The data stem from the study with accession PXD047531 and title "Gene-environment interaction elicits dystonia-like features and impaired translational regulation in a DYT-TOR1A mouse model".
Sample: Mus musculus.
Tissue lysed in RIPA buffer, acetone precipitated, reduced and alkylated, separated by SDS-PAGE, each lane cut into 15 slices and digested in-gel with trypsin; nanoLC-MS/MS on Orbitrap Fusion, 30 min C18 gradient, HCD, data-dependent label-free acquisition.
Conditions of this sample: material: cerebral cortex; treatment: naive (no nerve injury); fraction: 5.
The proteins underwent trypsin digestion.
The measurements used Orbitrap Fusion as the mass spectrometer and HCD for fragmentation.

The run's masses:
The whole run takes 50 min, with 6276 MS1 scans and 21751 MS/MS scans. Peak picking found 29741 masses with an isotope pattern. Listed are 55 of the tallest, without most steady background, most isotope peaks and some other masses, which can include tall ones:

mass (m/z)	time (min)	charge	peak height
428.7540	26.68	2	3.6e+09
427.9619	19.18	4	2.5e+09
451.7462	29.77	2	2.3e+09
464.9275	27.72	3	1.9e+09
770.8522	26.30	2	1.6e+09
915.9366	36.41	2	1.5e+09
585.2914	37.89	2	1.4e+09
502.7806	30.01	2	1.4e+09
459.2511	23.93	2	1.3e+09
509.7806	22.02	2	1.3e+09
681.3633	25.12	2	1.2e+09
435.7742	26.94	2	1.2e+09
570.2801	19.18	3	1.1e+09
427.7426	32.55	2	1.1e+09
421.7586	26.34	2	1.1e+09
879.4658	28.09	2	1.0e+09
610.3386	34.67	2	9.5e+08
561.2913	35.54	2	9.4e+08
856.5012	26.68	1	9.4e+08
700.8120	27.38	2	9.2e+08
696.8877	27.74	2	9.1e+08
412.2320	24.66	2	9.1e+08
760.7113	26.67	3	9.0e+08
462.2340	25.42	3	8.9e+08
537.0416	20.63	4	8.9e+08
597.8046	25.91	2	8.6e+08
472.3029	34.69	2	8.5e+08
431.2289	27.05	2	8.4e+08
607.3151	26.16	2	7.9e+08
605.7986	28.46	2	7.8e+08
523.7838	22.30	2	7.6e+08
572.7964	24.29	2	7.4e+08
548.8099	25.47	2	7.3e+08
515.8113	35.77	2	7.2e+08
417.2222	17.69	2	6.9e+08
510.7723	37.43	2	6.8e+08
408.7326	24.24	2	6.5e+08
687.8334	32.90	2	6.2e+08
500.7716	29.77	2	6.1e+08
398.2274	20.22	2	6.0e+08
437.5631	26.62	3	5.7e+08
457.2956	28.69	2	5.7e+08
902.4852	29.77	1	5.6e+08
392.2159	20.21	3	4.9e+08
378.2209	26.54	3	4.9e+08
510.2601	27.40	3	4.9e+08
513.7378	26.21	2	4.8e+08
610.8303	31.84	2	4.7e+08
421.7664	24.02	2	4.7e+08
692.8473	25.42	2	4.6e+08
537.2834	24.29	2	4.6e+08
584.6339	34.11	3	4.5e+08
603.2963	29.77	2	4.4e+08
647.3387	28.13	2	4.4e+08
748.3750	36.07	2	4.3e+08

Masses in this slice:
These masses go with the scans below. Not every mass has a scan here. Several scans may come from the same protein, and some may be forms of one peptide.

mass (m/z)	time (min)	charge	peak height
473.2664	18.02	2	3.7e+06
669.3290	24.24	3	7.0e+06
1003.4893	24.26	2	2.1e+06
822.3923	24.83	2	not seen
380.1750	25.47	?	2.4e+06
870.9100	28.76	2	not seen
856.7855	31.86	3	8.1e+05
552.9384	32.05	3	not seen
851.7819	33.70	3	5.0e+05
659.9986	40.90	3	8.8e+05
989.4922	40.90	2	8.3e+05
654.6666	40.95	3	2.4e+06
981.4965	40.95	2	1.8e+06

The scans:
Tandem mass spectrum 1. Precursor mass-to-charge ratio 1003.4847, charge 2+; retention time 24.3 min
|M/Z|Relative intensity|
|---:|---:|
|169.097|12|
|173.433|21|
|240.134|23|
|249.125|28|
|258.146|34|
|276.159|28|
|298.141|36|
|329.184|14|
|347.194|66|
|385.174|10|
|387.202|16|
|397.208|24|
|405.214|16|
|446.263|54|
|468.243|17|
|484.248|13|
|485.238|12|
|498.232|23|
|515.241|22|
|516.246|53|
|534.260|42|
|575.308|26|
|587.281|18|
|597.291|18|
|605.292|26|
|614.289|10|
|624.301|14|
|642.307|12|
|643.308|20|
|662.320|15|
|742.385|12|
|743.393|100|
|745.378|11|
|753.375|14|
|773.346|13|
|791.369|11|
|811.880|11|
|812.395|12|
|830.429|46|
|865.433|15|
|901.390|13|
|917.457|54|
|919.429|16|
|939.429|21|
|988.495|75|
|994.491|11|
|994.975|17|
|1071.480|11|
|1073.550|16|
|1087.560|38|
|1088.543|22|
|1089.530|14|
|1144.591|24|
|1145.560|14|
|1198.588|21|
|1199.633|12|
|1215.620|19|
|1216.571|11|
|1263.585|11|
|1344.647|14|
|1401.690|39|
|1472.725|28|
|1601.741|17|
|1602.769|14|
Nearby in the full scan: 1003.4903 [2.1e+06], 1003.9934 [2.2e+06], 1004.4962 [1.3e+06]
Peak annotations:
276.159 y2 +EK
347.194 y3 +A
446.263 y4 +V
575.308 y5 +E
743.393 y7 +PA
830.429 y8 +S
917.457 y9 +S
988.495 y10 +A
1087.560 y11 +V
1215.620 y12 +Q
1344.647 y13 +E
1401.690 y14 +G
1472.725 y15 +A
1601.741 y16 +E
865.433 y17^2+ +K
405.214 b3 +EFK
534.260 b4 +E
605.292 b5 +A
662.320 b6 +G
791.369 b7 +E
919.429 b8 +Q
1089.530 b10 +VA
1263.585 b12 +SS
258.146 y2-H2O
329.184 y3-H2O
1198.588 y12-NH3
387.202 b3-H2O
516.246 b4-H2O
587.281 b5-H2O
773.346 b7-H2O
901.390 b8-H2O
249.125 a2
994.491 p-H2O^2+
994.975 p-NH3^2+
169.097 internal-PA
298.141 internal-PAE
385.174 internal-SPAE
397.208 internal-PAEV
468.243 internal-PAEVA
597.291 internal-PAEVAE
Top candidate: EFKEAGEQVASSPAEVAEK, fairly confident, 90%
Source protein: 3-hydroxyisobutyrate dehydrogenase, mitochondrial (Hibadh, Q99L13)

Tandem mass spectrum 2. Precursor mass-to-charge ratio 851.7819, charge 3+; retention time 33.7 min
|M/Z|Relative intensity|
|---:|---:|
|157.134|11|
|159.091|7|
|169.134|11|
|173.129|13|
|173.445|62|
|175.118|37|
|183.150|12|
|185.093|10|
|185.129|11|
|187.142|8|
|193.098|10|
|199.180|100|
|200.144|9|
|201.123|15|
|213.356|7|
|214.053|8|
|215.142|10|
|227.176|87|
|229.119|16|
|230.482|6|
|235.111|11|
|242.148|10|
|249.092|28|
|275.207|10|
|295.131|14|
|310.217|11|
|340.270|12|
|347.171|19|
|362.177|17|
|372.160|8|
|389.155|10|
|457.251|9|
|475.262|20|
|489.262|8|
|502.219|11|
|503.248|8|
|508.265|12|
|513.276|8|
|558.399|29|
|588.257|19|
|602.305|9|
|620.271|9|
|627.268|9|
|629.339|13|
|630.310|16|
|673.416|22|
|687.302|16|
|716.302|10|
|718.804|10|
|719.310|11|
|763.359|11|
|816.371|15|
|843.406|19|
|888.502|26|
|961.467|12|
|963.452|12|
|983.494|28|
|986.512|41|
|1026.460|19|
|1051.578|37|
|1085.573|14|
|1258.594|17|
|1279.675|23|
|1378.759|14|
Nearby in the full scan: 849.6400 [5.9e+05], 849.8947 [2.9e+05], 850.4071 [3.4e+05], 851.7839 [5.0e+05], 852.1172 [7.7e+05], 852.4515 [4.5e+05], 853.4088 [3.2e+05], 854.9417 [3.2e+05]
Peak annotations:
275.207 y2 +KK
558.399 y5 +GIL
673.416 y6 +N[Deamidated]
888.502 y9 +SGA
1051.578 y10 +Y
1279.675 y12 +EV
1378.759 y13 +V
983.494 y19^2+
227.176 b2 +II
475.262 b4 +TM[Oxidation]
310.217 b3-H2O
457.251 b4-H2O
199.180 a2
Top candidate: IITM[Oxidation]LPSSMNAVEVYSGAN[Deamidated]GILKK, fairly confident, 90%
Source protein: 3-hydroxyisobutyrate dehydrogenase, mitochondrial (Hibadh, Q99L13)

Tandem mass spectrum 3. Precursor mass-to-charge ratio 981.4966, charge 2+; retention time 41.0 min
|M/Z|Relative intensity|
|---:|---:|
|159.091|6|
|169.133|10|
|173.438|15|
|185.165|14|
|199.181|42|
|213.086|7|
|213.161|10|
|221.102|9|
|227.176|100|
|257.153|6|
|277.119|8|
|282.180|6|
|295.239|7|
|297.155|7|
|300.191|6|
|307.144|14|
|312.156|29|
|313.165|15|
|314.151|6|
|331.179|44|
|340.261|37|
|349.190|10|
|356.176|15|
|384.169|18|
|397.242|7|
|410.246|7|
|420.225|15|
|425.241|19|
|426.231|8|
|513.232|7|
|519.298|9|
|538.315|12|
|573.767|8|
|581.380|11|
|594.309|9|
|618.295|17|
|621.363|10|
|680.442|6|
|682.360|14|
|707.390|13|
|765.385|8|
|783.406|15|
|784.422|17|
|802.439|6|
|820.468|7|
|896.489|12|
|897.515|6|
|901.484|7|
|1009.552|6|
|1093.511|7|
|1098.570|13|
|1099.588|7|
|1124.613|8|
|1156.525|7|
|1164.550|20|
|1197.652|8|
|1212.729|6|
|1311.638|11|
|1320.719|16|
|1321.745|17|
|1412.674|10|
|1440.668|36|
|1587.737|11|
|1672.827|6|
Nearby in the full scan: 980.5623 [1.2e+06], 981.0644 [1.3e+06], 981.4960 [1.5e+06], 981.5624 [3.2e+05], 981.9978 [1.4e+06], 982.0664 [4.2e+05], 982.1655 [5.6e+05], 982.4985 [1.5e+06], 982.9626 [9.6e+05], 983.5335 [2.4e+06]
Peak annotations:
307.144 y2 +C[Carbamidomethyl]K
618.295 y5 +PDV
221.102 b2 +[Delta:H(2)C(2)]-HG
384.169 b3 +Y
594.309 b5 +PL
707.390 b6 +I
820.468 b7 +L
1098.570 b9 +YD
1197.652 b10 +V
356.176 a3
Top candidate: [Delta:H(2)C(2)]-HGYPLILYDVFPDVC[Carbamidomethyl]K, doubtful, 30%; or something else, leaning, 70%
Source protein: 3-hydroxyisobutyrate dehydrogenase, mitochondrial (Hibadh, Q99L13), if the peptide is right

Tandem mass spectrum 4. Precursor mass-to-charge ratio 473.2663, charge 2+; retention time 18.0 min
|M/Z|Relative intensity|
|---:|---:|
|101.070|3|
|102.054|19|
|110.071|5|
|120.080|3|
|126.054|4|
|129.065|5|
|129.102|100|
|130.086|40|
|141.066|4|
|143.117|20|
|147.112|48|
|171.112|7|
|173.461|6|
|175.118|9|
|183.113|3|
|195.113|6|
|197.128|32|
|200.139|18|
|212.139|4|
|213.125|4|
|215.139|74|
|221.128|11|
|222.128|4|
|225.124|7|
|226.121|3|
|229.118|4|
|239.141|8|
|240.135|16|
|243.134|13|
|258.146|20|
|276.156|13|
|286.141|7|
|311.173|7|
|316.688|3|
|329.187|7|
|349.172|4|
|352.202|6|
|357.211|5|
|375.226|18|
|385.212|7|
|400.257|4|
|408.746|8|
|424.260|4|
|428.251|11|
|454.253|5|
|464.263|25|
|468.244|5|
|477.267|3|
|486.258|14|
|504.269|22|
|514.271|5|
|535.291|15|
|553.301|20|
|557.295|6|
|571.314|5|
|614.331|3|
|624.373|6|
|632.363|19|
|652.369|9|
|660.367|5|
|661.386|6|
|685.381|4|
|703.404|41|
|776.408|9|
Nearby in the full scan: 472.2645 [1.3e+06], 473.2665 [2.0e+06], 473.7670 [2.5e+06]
Peak annotations:
147.112 y1 +K
276.156 y2 +E
375.226 y3 +V
504.269 y4 +E
632.363 y5 +K
316.688 y5^2+
703.404 y6 +A
352.202 y6^2+
408.746 y7^2+ +L
243.134 b2 +EL
571.314 b5 +AKE
129.102 y1-H2O
130.086 y1-NH3
258.146 y2-H2O
357.211 y3-H2O
486.258 y4-H2O
685.381 y6-H2O
225.124 b2-H2O
424.260 b4-H2O
213.125 b4-NH3^2+
553.301 b5-H2O
652.369 b6-H2O
102.054 a1
215.139 a2
464.263 p-H2O^2+
200.139 internal-AK
229.118 internal-EV
428.251 internal-AKEV
Top candidate: ELAKEVEK, confident, 99%
Source protein: 3-hydroxyisobutyrate dehydrogenase, mitochondrial (Hibadh, Q99L13)

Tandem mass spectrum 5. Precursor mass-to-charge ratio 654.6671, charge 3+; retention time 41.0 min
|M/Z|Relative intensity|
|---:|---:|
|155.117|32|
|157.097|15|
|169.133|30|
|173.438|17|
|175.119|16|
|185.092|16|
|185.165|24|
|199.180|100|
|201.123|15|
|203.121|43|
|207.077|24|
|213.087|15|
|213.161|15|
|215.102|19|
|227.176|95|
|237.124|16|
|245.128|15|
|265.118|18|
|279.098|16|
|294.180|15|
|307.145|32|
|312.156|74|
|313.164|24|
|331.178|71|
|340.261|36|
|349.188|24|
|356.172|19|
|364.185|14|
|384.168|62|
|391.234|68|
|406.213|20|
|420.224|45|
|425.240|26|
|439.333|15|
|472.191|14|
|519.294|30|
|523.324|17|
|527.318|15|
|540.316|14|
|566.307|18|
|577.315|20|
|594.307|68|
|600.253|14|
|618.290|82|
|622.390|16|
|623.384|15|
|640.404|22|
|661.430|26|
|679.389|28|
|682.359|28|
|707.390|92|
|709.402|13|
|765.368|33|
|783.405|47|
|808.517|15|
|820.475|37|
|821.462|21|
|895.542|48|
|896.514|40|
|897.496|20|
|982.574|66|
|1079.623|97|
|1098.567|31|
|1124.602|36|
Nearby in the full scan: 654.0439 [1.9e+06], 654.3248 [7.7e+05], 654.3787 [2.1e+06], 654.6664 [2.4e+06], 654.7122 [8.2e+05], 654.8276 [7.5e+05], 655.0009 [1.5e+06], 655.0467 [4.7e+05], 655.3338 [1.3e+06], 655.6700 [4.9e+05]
Peak annotations:
307.145 y2 +C[Carbamidomethyl]K
406.213 y3 +V
618.290 y5 +PD
765.368 y6 +F
384.168 b3 +[Delta:H(2)C(2)]-HGY
594.307 b5 +PL
707.390 b6 +I
820.475 b7 +L
1098.567 b9 +YD
356.172 a3
566.307 a5
312.156 internal-PDV
340.261 internal-LIL
472.191 internal-PDVC[Carbamidomethyl]
Top candidate: [Delta:H(2)C(2)]-HGYPLILYDVFPDVC[Carbamidomethyl]K, fairly confident, 85%; or something else, doubtful, 15%
Source protein: 3-hydroxyisobutyrate dehydrogenase, mitochondrial (Hibadh, Q99L13)

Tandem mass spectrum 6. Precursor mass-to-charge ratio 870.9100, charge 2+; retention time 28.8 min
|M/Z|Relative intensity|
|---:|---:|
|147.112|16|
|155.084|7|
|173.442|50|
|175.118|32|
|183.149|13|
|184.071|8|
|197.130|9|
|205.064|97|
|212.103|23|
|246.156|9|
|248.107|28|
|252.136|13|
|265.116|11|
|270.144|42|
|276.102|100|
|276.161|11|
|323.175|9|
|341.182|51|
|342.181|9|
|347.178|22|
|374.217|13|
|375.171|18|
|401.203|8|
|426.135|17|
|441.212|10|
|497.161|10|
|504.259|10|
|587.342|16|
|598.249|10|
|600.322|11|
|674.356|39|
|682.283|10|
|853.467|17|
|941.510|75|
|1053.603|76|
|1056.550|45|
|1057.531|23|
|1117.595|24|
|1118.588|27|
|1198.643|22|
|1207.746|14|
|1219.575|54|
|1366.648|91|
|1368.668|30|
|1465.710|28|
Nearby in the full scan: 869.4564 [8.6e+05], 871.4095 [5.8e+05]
Peak annotations:
175.118 y1 +R
246.156 y2 +A
374.217 y4 +GA
674.356 y8
941.510 y11 +APV
1056.550 y12 +D
1219.575 y13 +M[Dioxidation]
1366.648 y14 +F
1465.710 y15 +V
205.064 b2 +M[Oxidation]G
276.102 b3 +A
375.171 b4 +V
853.467 y10-NH3
212.103 b3-CH4SO
248.107 a3
197.130 internal-PV
341.182 internal-PVSG
426.135 internal-FM[Dioxidation]D
Top candidate: M[Oxidation]GAVFM[Dioxidation]DAPVSGGVGAAR, fairly confident, 90%
Source protein: 3-hydroxyisobutyrate dehydrogenase, mitochondrial (Hibadh, Q99L13)

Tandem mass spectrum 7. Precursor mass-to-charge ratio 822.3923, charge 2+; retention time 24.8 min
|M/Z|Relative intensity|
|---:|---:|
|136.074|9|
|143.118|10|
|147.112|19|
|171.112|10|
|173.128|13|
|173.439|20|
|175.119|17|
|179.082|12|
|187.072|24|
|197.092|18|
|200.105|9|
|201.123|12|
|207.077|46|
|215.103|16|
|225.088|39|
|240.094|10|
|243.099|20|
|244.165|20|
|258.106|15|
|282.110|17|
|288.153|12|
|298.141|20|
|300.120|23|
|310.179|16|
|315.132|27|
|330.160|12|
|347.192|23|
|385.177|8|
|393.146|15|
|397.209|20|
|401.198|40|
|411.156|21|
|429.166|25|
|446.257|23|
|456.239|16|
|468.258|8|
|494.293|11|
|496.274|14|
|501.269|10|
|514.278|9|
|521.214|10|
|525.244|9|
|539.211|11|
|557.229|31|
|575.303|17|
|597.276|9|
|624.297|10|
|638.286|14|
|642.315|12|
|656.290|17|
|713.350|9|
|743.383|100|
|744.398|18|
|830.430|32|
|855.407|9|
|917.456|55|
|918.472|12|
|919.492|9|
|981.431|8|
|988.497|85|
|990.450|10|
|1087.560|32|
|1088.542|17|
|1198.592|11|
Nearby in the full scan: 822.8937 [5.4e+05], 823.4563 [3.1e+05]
Relative to scan 1, the neutral mass is about 362.18 Da lighter. Recurring here: that scan's y3, y4, y5, y7, y8, y9, y10 and y11.
Peak annotations:
147.112 y1 +K
347.192 y3 +AE
446.257 y4 +V
575.303 y5 +E
743.383 y7 +PA
830.430 y8 +S
917.456 y9 +S
988.497 y10 +A
1087.560 y11 +V
243.099 b2 +[Acetyl]-EA
300.120 b3 +G
429.166 b4 +E
557.229 b5 +Q
656.290 b6 +V
330.160 y3-NH3
1198.592 y12-NH3
225.088 b2-H2O
282.110 b3-H2O
411.156 b4-H2O
539.211 b5-H2O
638.286 b6-H2O
981.431 b10-NH3
215.103 a2
143.118 internal-VA-CO
171.112 internal-VA
187.072 internal-GE
258.106 internal-EQ
298.141 internal-PAE
315.132 internal-GEQ
397.209 internal-PAEV
Top candidate: [Acetyl]-EAGEQVASSPAEVAEK, leaning, 65%; or something else, doubtful, 35%
Source protein: 3-hydroxyisobutyrate dehydrogenase, mitochondrial (Hibadh, Q99L13), if the peptide is right

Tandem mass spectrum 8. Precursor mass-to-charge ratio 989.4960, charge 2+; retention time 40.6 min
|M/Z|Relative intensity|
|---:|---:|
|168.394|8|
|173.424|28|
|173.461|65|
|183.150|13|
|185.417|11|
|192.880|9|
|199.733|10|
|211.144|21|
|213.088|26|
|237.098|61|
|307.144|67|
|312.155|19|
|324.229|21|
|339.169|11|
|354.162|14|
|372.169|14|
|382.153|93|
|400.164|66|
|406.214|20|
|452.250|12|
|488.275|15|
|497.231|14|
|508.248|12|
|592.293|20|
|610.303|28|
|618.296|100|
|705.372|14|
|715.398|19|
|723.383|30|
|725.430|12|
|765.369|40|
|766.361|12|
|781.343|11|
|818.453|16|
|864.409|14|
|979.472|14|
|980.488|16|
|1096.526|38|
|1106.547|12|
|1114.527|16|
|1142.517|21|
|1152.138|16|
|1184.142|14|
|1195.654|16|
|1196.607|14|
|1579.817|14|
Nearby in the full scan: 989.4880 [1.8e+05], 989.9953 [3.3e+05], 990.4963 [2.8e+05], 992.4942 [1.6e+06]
Compared with scan 5, the neutral mass is about 16.00 Da heavier. The peaks in common include that scan's y2, y3, y5 and y6. Shifted by that mass: that scan's b3 to 400.164, b5 to 610.303, b6 to 723.383.
Peak annotations:
307.144 y2 +C[Carbamidomethyl]K
406.214 y3 +V
618.296 y5 +PD
765.369 y6 +F
979.472 y8 +DV
1142.517 y9 +Y
237.098 b2 +[Acetyl]-HG
400.164 b3 +Y
610.303 b5 +PL
723.383 b6 +I
382.153 b3-H2O
592.293 b5-H2O
705.372 b6-H2O
818.453 b7-H2O
1096.526 b9-H2O
372.169 a3
980.488 p-H2O^2+
183.150 internal-PL-CO
211.144 internal-PL
213.088 internal-PD
312.155 internal-PDV
324.229 internal-PLI
Top candidate: [Acetyl]-HGYPLILYDVFPDVC[Carbamidomethyl]K, fairly confident, 85%; or something else, doubtful, 15%
Source protein: 3-hydroxyisobutyrate dehydrogenase, mitochondrial (Hibadh, Q99L13)

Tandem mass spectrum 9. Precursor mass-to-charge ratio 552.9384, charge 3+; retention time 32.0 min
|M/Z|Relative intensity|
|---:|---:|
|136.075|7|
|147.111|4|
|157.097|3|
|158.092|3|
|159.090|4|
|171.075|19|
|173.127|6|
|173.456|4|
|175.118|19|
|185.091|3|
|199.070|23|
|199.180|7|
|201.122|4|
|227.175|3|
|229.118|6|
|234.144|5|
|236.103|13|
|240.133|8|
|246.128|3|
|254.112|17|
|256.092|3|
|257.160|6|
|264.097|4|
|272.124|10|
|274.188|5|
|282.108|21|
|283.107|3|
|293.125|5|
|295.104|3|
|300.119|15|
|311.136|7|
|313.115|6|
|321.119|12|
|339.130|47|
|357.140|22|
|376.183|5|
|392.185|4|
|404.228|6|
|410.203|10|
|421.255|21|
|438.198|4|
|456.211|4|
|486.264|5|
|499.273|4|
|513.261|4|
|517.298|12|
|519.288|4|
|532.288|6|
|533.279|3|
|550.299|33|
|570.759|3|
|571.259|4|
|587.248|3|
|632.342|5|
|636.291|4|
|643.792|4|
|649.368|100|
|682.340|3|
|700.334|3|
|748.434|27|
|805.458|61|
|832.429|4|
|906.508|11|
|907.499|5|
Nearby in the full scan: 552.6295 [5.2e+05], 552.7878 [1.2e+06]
Peak annotations:
147.111 y1 +K
234.144 y2 +S
517.298 y5 +PSV
392.185 y7^2+ +ID[Cation:Ca]
587.248 y11^2+
643.792 y12^2+ +I
700.334 y13^2+ +L
240.133 b3-H2O
Top candidate: GSLLIDSSTIDPSVSK + a calcium ion in place of two protons (+37.947 Da) (site open), tentative, 40%; or something else, tentative, 60%
Source protein: 3-hydroxyisobutyrate dehydrogenase, mitochondrial (Hibadh, Q99L13), if the peptide is right

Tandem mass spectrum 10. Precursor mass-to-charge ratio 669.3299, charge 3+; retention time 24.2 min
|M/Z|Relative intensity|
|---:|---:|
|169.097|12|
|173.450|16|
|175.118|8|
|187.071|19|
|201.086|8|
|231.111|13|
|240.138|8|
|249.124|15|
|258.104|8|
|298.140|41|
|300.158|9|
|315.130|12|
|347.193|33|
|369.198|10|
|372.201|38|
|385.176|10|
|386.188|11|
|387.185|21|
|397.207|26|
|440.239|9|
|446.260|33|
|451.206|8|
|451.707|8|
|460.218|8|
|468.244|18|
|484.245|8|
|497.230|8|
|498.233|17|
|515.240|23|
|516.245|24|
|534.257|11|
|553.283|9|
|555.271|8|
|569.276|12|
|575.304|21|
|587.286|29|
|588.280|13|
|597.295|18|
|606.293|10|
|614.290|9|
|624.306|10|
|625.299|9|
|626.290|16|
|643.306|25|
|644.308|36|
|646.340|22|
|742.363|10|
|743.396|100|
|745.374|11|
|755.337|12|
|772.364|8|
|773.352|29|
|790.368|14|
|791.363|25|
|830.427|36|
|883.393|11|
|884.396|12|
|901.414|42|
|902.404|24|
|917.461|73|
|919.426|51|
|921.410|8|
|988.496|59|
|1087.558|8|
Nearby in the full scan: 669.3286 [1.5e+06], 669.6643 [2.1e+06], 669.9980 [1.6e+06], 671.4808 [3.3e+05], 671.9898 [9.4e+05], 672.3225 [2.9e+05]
Same neutral mass as scan 1, at another charge and at about the same time. Shared peaks include scan 1's y3, y4, y5, y7, y8, y9, y10 and y11.
Peak annotations:
347.193 y3 +AEK
446.260 y4 +V
575.304 y5 +E
646.340 y6 +A
743.396 y7 +P
372.201 y7^2+
830.427 y8 +S
917.461 y9 +S
988.496 y10 +A
1087.558 y11 +V
534.257 b4
791.363 b7 +AGE
919.426 b8 +Q
460.218 b8^2+
516.245 b4-H2O
587.286 b5-H2O
644.308 b6-H2O
773.352 b7-H2O
901.414 b8-H2O
451.206 b8-H2O^2+
249.124 a2
169.097 internal-PA
187.071 internal-GE
201.086 internal-EA
298.140 internal-PAE
300.158 internal-AEV
315.130 internal-GEQ
397.207 internal-PAEV
468.244 internal-PAEVA
451.707 b8-H2O^2+ M+1
Top candidate: EFKEAGEQVASSPAEVAEK, confident, 99%
Source protein: 3-hydroxyisobutyrate dehydrogenase, mitochondrial (Hibadh, Q99L13)

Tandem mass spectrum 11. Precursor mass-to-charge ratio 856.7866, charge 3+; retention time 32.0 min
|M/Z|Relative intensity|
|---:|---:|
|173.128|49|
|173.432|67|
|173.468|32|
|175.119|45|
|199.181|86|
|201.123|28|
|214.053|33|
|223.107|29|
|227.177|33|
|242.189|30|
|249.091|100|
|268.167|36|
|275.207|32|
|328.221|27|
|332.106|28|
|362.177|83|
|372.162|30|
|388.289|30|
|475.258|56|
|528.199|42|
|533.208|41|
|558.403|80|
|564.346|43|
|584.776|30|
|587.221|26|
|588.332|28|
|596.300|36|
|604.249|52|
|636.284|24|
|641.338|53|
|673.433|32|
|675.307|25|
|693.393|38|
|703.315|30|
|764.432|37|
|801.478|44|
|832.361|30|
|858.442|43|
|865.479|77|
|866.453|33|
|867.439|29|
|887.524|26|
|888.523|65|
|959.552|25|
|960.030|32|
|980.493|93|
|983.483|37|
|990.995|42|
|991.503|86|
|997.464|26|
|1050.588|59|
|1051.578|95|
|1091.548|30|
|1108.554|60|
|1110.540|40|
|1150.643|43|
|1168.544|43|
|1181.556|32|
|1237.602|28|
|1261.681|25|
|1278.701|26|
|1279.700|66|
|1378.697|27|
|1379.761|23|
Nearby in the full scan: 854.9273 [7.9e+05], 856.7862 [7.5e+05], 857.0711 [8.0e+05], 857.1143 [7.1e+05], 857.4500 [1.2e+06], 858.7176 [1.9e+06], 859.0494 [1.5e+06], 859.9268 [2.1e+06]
Relative to scan 2, the neutral mass is about 15.01 Da heavier. Recurring here: scan 2's b2, b4, y2 and y5. Moved by the same mass, divided by the ion's charge: that scan's y19^2+ to 990.995.
Peak annotations:
275.207 y2 +KK
388.289 y3 +L
558.403 y5 +GI
887.524 y9
1050.588 y10 +Y
1278.701 y12 +EV
990.995 y19^2+
227.177 b2 +II
328.221 b3 +T
475.258 b4 +M[Oxidation]
588.332 b5 +L
1261.681 y12-NH3
199.181 a2
991.503 y19^2+ M+1
Top candidate: IITM[Oxidation]LPSSM[Oxidation]NAVEVYSGANGILKK, fairly confident, 90%
Source protein: 3-hydroxyisobutyrate dehydrogenase, mitochondrial (Hibadh, Q99L13)
Probable co-eluting peptide: KIDHFPEDADYEQDTAEYLLR (3+, m/z 856.74): y1 175.119, y4 564.346, b5 641.338, y5 693.393, y8 980.493, y9 1108.554, y10 1237.602

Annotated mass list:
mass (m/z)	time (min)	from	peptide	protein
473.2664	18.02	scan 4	ELAKEVEK	Hibadh
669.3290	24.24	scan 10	EFKEAGEQVASSPAEVAEK	Hibadh
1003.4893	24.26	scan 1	EFKEAGEQVASSPAEVAEK	Hibadh
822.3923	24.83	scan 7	[Acetyl]-EAGEQVASSPAEVAEK (uncertain)	Hibadh, if the peptide is right
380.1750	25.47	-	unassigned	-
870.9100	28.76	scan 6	M[Oxidation]GAVFM[Dioxidation]DAPVSGGVGAAR	Hibadh
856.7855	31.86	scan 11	IITM[Oxidation]LPSSM[Oxidation]NAVEVYSGANGILKK	Hibadh
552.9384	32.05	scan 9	GSLLIDSSTIDPSVSK + a calcium ion in place of two protons (+37.947 Da) (site open) (only a guess)	Hibadh, if the peptide is right
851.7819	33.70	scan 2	IITM[Oxidation]LPSSMNAVEVYSGAN[Deamidated]GILKK	Hibadh
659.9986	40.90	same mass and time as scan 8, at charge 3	[Acetyl]-HGYPLILYDVFPDVC[Carbamidomethyl]K	Hibadh
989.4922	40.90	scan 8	[Acetyl]-HGYPLILYDVFPDVC[Carbamidomethyl]K	Hibadh
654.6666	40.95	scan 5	[Delta:H(2)C(2)]-HGYPLILYDVFPDVC[Carbamidomethyl]K	Hibadh
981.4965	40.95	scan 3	[Delta:H(2)C(2)]-HGYPLILYDVFPDVC[Carbamidomethyl]K (only a guess)	Hibadh, if the peptide is right

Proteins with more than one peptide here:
- Scans 1, 2, 4, 5, 6, 8, 10 and 11: 5 peptides of 3-hydroxyisobutyrate dehydrogenase, mitochondrial (Hibadh, Q99L13). These scans cover residues 60-94, 98-121 and 141-166 of its 335 residues. Scans 3, 7 and 9 may belong here too.